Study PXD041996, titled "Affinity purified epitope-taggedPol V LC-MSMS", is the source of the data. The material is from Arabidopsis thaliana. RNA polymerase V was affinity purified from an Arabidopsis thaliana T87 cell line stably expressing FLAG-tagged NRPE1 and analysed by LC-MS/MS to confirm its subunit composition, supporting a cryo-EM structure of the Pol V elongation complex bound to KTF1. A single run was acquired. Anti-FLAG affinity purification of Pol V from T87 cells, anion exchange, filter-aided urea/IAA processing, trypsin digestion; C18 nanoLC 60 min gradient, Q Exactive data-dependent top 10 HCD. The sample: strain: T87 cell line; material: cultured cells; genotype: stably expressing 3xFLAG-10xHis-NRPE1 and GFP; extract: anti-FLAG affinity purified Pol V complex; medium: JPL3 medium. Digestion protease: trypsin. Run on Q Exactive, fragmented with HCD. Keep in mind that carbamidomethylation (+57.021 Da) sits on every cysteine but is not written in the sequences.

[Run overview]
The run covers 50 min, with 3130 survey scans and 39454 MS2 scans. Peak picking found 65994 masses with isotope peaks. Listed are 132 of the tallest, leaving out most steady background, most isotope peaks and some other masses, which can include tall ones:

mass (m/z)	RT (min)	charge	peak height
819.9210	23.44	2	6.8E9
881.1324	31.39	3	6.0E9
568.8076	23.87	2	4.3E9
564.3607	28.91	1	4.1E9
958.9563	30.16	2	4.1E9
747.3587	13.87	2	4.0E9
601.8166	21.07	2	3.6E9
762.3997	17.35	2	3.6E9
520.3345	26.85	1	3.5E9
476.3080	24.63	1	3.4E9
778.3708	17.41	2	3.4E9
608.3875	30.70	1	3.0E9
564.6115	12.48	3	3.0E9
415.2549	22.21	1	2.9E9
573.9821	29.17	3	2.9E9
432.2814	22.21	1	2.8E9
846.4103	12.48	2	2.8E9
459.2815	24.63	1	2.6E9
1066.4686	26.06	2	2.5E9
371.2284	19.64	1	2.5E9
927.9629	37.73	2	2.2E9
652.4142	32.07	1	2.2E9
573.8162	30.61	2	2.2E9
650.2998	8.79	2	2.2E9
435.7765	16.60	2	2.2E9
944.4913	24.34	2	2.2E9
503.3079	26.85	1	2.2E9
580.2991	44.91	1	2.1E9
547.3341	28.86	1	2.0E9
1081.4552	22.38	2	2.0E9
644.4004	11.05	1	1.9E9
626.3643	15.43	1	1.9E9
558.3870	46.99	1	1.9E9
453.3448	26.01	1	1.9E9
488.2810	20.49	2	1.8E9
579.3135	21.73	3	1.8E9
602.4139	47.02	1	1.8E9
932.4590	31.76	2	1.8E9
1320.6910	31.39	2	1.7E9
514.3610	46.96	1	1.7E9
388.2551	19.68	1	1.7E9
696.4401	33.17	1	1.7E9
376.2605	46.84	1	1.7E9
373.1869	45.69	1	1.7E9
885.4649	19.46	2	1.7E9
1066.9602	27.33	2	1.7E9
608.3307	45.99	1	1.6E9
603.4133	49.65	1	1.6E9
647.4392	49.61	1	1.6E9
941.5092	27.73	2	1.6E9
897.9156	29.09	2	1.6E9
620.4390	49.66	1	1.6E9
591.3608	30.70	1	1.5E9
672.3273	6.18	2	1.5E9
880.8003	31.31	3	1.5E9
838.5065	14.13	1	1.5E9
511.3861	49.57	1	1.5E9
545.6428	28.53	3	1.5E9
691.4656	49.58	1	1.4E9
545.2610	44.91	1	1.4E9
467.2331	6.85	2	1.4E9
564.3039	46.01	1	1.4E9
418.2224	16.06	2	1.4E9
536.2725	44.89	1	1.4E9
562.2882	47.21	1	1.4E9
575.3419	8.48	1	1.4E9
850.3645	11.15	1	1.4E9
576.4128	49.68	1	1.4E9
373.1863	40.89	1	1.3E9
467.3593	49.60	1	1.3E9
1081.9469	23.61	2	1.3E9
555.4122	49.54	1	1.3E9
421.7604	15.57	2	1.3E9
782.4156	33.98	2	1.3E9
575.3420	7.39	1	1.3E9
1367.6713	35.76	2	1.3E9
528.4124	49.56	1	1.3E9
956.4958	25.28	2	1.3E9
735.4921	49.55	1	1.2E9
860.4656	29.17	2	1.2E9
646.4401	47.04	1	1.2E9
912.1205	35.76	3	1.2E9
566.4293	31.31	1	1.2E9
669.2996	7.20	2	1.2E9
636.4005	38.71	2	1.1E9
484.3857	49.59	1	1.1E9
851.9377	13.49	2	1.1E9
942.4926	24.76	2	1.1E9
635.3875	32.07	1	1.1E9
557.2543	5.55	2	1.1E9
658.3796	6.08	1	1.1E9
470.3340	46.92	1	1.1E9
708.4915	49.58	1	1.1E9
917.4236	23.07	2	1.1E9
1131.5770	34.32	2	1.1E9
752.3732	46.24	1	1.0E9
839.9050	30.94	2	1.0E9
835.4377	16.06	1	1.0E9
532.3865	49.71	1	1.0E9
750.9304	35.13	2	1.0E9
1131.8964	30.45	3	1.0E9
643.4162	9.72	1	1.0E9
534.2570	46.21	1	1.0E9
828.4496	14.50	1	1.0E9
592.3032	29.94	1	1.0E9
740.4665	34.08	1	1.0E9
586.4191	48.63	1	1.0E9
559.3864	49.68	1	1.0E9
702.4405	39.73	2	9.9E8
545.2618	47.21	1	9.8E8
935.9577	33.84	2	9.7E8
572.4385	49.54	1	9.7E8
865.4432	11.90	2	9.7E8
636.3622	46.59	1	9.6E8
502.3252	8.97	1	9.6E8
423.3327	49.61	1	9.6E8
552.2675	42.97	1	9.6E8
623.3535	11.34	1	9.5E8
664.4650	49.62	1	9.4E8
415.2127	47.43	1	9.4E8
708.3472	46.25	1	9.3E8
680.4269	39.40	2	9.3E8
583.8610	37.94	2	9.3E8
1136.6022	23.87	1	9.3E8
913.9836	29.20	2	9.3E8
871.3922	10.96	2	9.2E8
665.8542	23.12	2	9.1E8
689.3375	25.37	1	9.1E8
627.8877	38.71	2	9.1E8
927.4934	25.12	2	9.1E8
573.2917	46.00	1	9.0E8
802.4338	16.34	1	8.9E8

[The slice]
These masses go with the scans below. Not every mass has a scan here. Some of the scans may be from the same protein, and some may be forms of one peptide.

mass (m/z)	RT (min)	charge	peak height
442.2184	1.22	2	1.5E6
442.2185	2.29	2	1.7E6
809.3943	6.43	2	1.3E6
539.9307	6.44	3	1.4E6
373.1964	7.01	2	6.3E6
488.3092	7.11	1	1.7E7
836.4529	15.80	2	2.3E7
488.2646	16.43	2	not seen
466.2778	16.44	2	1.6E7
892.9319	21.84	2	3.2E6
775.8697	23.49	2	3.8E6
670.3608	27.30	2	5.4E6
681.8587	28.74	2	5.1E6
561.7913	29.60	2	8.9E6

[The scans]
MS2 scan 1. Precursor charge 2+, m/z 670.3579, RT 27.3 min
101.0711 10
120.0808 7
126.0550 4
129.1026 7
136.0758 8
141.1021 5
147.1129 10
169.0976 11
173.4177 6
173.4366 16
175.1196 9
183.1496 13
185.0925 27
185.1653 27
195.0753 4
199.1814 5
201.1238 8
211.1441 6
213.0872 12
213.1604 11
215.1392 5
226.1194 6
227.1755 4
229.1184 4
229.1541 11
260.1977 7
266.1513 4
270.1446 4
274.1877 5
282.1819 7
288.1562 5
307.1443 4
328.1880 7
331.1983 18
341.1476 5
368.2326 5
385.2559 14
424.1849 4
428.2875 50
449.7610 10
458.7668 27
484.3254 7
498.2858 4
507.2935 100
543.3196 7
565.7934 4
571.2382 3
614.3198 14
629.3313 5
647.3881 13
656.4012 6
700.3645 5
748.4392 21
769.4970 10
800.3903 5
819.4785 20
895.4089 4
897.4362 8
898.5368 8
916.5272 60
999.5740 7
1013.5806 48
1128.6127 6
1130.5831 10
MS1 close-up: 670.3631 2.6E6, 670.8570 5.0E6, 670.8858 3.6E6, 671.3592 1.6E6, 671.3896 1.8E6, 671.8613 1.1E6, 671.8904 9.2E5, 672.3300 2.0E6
Peak annotations: y1 = 147.1129, y2 = 260.1977, y4 = 428.2875, y5 = 543.3196, y6 = 656.4012, y8 = 898.5368, y8^2+ = 449.7610, y9 = 999.5740, b2 = 213.0872, b3 = 341.1476, b5 = 571.2382, y1-H2O = 129.1026, b2-H2O = 195.0753, b4-H2O = 424.1849, b8-NH3 = 895.4089, a2 = 185.0925, int. PAL = 282.1819, immonium Q = 101.0711
Call: DPQTELIDPALK (prob. 0.99)
Apparently also in the isolation window: VLDPPATYVPIR/2 at m/z 670.89, with y1 = 175.1196, b2 = 213.1604, b3 = 328.1880, y3 = 385.2559, y4 = 484.3254, y5 = 647.3881, y6 = 748.4392, y7 = 819.4785, y8 = 916.5272, y9 = 1013.5806, y10 = 1128.6127

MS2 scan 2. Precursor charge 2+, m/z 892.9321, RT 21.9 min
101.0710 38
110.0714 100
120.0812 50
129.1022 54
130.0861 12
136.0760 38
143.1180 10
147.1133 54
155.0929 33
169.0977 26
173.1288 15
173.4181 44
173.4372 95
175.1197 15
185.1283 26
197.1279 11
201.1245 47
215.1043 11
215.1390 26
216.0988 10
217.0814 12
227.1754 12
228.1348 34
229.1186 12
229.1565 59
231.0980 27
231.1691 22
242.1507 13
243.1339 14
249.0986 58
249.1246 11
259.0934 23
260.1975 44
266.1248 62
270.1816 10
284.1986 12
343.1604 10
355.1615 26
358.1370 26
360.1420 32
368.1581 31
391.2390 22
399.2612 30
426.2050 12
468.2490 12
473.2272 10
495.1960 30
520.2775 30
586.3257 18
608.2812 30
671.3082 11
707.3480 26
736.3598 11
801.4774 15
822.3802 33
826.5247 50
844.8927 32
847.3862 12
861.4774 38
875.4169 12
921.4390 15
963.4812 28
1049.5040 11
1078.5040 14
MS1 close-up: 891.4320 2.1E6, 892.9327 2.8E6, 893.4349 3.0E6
Peak annotations: y1 = 147.1133, y2 = 260.1975, y3 = 391.2390, y4 = 520.2775, y6 = 736.3598, y8 = 963.4812, y9 = 1078.5040, b2 = 266.1248, b4 = 495.1960, b5 = 608.2812, b6 = 707.3480, b7 = 822.3802, b8 = 921.4390, b9 = 1049.5040, y1-H2O = 129.1022, y1-NH3 = 130.0861, y7-NH3 = 847.3862, b2-NH3 = 249.0986, int. NDL = 343.1604, int. QND = 358.1370, immonium Q = 101.0710, immonium H = 110.0714
Call: HQNDLVDVQSEEMLK (prob. 0.99)

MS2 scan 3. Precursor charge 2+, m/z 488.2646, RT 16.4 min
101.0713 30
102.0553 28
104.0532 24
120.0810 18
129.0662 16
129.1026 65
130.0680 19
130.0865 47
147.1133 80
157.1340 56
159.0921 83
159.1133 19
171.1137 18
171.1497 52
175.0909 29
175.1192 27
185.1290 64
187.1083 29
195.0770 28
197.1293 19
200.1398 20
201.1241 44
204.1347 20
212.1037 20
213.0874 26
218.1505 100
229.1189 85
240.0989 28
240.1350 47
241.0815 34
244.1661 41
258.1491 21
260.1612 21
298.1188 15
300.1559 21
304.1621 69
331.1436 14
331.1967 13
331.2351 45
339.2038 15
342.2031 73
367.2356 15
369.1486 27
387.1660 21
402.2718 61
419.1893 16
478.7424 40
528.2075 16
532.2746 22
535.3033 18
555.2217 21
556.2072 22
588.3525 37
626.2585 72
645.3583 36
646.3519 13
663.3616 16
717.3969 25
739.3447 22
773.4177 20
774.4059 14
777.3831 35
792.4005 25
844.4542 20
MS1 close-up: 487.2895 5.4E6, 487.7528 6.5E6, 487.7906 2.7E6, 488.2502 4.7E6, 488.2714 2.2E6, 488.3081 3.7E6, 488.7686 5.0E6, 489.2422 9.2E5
Peak annotations: y1 = 147.1133, y2 = 244.1661, y3 = 331.1967, y7 = 777.3831, y1-H2O = 129.1026, y1-NH3 = 130.0865, a2 = 171.1497, immonium M = 104.0532
Call: VVSDMLSPK (prob. 0.90)
Apparently also in the isolation window: QEEWALAK/2 at m/z 487.75, with y2 = 218.1505, y3 = 331.2351, y4 = 402.2718, y5 = 588.3525, y6 = 717.3969

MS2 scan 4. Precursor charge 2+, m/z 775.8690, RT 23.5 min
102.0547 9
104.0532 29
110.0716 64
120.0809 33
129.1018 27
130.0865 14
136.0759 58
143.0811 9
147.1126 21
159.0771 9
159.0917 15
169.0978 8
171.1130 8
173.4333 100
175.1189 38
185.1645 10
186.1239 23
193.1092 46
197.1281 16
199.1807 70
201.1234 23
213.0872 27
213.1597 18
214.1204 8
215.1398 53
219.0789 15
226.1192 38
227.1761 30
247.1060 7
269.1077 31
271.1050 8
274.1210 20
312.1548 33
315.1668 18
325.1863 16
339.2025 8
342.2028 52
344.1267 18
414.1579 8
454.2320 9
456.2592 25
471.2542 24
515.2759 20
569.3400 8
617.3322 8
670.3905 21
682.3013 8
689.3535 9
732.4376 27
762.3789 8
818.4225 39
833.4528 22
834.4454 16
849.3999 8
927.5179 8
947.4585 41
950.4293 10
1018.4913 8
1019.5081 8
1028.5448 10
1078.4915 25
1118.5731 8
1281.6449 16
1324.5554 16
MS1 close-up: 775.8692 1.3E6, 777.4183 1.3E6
Peak annotations: y1 = 175.1189, y5 = 617.3322, y7 = 818.4225, y8 = 947.4585, y9 = 1078.4915, y11 = 1324.5554, b2 = 227.1761, b3 = 342.2028, a2 = 199.1807, immonium E = 102.0547, immonium M = 104.0532
Call: LIDMMESNNTNLR (prob. 0.99)

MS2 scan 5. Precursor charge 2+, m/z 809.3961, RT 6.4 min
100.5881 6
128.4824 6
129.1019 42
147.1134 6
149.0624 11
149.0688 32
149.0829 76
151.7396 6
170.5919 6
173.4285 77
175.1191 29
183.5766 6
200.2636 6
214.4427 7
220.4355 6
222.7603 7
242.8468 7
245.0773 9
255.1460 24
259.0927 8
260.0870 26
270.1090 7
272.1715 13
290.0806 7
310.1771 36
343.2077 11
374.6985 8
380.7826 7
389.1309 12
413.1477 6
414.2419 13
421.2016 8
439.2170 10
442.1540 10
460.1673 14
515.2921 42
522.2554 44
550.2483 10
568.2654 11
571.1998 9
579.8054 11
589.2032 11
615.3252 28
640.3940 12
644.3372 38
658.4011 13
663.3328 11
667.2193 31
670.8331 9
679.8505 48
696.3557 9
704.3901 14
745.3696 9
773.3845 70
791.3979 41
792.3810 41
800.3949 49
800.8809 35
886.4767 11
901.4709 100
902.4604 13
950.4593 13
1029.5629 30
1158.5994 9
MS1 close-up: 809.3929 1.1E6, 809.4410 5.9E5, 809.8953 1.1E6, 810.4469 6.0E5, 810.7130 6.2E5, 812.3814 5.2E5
Peak annotations: y1 = 175.1191, y2 = 272.1715, y3 = 343.2077, y4 = 414.2419, y5 = 515.2921, y6 = 644.3372, y7 = 773.3845, y8 = 901.4709, y9 = 1029.5629, y10 = 1158.5994, y10^2+ = 579.8054, y11^2+ = 615.3252, y12^2+ = 679.8505, b3 = 260.0870, b4 = 389.1309, b5 = 460.1673, b6 = 589.2032, y2-NH3 = 255.1460, y12-H2O^2+ = 670.8331, b5-H2O = 442.1540, b6-H2O = 571.1998, precursor-H2O^2+ = 800.3949, precursor-NH3^2+ = 800.8809, int. DE = 245.0773, int. EE = 259.0927
Call: SGDEAEKKEETAAPR (prob. 0.99)

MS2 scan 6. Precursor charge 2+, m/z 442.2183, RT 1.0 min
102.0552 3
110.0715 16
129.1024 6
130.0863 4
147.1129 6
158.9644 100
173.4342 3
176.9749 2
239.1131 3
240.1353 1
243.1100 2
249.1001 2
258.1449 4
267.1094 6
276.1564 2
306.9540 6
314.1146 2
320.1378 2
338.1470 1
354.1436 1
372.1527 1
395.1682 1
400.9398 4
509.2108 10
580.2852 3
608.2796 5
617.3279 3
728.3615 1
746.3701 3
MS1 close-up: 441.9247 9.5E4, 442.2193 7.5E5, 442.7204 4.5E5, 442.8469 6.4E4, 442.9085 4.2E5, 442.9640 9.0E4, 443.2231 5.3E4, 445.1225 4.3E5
Peak annotations: y5 = 617.3279, y6 = 746.3701, b2 = 267.1094, b3 = 338.1470, y6-H2O = 728.3615, b2-H2O = 249.1001, b3-H2O = 320.1378, a2 = 239.1131, immonium E = 102.0552, immonium H = 110.0715
Call: HEAEEIR (prob. 0.30); else HEELAER (prob. 0.20); else HQDVQEK (prob. 0.20)
More than one sequence is compatible with the scan.

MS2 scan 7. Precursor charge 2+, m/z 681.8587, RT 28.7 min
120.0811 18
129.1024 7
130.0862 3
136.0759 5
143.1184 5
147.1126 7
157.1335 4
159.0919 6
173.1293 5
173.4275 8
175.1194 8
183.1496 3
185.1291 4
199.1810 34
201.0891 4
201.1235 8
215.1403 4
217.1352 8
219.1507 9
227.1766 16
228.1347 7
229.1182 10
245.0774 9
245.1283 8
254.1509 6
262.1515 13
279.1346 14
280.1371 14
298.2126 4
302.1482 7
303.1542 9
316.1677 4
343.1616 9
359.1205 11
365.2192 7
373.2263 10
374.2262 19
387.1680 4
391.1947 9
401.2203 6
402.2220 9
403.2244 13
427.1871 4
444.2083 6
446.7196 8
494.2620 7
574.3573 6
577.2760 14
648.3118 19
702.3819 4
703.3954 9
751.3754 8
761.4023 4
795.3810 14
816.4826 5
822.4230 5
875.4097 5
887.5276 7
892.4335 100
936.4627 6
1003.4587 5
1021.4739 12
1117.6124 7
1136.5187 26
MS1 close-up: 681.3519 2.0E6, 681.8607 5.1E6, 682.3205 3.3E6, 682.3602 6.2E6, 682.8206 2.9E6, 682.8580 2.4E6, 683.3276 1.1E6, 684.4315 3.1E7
Peak annotations: y1 = 147.1126, y3 = 365.2192, y4 = 494.2620, y6 = 751.3754, y7 = 822.4230, y8 = 936.4627, y10 = 1136.5187, b2 = 227.1766, b3 = 298.2126, y1-H2O = 129.1024, y1-NH3 = 130.0862, y2-NH3 = 201.1235, a2 = 199.1810, int. AWE = 387.1680, immonium F = 120.0811, immonium W = 159.0919
Call: ILAENAAWEFAK (prob. 0.99)

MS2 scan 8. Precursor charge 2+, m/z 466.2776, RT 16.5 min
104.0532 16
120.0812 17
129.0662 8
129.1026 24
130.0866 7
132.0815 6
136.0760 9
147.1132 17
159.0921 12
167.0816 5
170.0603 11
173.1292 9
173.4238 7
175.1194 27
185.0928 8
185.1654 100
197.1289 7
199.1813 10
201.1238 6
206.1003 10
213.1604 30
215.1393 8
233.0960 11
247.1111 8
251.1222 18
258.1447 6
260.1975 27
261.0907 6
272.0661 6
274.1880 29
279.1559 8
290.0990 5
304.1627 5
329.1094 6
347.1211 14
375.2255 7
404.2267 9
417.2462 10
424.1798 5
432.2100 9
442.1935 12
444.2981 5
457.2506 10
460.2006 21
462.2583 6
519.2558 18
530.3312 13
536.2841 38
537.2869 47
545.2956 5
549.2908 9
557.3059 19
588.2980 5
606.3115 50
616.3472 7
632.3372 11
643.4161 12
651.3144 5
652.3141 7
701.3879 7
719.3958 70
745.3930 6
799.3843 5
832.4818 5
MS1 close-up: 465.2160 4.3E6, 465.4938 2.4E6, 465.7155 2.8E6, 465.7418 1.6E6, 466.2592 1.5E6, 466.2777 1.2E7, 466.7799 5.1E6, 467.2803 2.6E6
Peak annotations: y1 = 147.1132, y2 = 260.1975, y3 = 375.2255, y4 = 462.2583, y5 = 549.2908, y6 = 606.3115, y7 = 719.3958, y8 = 832.4818, b2 = 213.1604, y1-H2O = 129.1026, y1-NH3 = 130.0866, y6-H2O = 588.2980, y7-H2O = 701.3879, a2 = 185.1654, int. IGS = 258.1447, int. SSD = 290.0990, int. GSSD = 347.1211
Call: VIIGSSDLK (prob. 0.99)

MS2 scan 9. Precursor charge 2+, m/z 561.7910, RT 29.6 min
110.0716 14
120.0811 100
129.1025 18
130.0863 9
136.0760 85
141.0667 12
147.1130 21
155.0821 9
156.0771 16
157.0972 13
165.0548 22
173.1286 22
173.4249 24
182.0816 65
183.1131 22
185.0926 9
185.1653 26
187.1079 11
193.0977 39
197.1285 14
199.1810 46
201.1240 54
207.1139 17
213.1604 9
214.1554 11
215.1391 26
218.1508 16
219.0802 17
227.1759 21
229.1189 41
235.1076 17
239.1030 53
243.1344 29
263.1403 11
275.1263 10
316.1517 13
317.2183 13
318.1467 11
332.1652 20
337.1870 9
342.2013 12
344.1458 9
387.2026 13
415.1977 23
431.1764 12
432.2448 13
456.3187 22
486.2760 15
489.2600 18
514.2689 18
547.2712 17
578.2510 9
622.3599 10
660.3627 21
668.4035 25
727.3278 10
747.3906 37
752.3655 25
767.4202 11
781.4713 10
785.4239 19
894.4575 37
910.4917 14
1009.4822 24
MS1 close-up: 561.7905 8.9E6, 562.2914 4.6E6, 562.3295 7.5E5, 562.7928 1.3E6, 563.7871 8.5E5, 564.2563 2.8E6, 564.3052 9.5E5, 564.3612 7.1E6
Peak annotations: y1 = 147.1130, y2 = 218.1508, y3 = 317.2183, y4 = 432.2448, y5 = 547.2712, y6 = 660.3627, y7 = 747.3906, y8 = 894.4575, y9 = 1009.4822, b2 = 229.1189, y1-H2O = 129.1025, y1-NH3 = 130.0863, a2 = 201.1240, int. SLD = 316.1517, int. LDD = 344.1458, int. SLDD = 431.1764, immonium F = 120.0811
Call: IDFSLDDVAK (prob. 0.99)

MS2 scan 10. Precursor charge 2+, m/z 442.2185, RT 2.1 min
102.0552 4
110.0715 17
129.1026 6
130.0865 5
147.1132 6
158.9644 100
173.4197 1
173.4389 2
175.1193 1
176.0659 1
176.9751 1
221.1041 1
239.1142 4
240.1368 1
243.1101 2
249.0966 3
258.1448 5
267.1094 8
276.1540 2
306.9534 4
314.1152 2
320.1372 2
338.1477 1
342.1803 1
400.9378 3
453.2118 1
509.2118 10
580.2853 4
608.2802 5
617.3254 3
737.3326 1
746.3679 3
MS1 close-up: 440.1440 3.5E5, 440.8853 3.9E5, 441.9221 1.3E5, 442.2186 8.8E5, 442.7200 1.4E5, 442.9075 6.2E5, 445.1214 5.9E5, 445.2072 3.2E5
Peak annotations: y1 = 175.1193, y5 = 617.3254, y6 = 746.3679, b2 = 267.1094, b3 = 338.1477, b2-H2O = 249.0966, b3-H2O = 320.1372, a2 = 239.1142, immonium E = 102.0552, immonium H = 110.0715
Call: HEAEEIR (prob. 0.35); else HEELAER (prob. 0.15)
More than one sequence is compatible with the scan.

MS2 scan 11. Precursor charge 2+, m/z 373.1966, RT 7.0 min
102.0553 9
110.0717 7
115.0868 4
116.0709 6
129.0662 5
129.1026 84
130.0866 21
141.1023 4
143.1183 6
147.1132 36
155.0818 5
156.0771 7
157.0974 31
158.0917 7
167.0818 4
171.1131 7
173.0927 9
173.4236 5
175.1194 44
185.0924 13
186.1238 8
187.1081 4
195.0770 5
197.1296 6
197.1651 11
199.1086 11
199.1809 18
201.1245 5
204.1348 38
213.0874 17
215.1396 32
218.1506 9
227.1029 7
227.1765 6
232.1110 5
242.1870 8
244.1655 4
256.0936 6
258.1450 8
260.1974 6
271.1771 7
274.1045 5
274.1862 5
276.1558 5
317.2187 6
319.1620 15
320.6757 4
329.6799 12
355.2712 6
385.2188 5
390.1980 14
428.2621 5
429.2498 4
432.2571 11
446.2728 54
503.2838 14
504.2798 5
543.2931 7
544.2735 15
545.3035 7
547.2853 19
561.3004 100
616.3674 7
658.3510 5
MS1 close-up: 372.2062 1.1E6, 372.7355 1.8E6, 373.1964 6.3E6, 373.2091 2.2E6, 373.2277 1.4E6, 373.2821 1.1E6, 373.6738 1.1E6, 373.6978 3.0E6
Peak annotations: y1 = 175.1194, y2 = 274.1862, y4 = 432.2571, y5 = 547.2853, b2 = 199.1086, y1-NH3 = 158.0917, a2 = 171.1131
Call: TPDASVR (prob. 0.70)

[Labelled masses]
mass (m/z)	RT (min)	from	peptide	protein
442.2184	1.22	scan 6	HEAEEIR (only a guess)	Uncharacterized protein (A0A178V0I8), if the peptide is right
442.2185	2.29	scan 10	HEAEEIR (only a guess)	Uncharacterized protein (A0A178V0I8), if the peptide is right
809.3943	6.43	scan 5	SGDEAEKKEETAAPR	CNX1
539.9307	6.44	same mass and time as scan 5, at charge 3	SGDEAEKKEETAAPR	CNX1
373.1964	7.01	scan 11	TPDASVR (uncertain)	hypothetical protein (A0A654GF01), if the peptide is right
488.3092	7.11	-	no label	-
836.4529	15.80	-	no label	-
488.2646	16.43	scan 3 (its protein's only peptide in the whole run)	VVSDMLSPK	GGT1 (rests on one peptide)
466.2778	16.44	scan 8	VIIGSSDLK	RH20
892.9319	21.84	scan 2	HQNDLVDVQSEEMLK	THAL
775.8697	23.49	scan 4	LIDMMESNNTNLR	RH20
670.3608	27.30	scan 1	DPQTELIDPALK	NAD(P)-binding Rossmann-fold superfamily protein (F4I0Z5)
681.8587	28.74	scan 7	ILAENAAWEFAK	NAD(P)-binding Rossmann-fold superfamily protein (F4I0Z5)
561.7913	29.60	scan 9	IDFSLDDVAK	Uncharacterized protein (A0A178V0I8)

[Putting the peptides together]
- Scans 1 and 7: 2 peptides of NAD(P)-binding Rossmann-fold superfamily protein (At1g09480, F4I0Z5). These scans cover residues 141-152 and 215-226 of its 369 residues.
- Scans 4 and 8: 2 peptides of DEAD-box ATP-dependent RNA helicase 20 (RH20, Q9C718). These scans cover residues 233-245 and 305-313 of its 501 residues.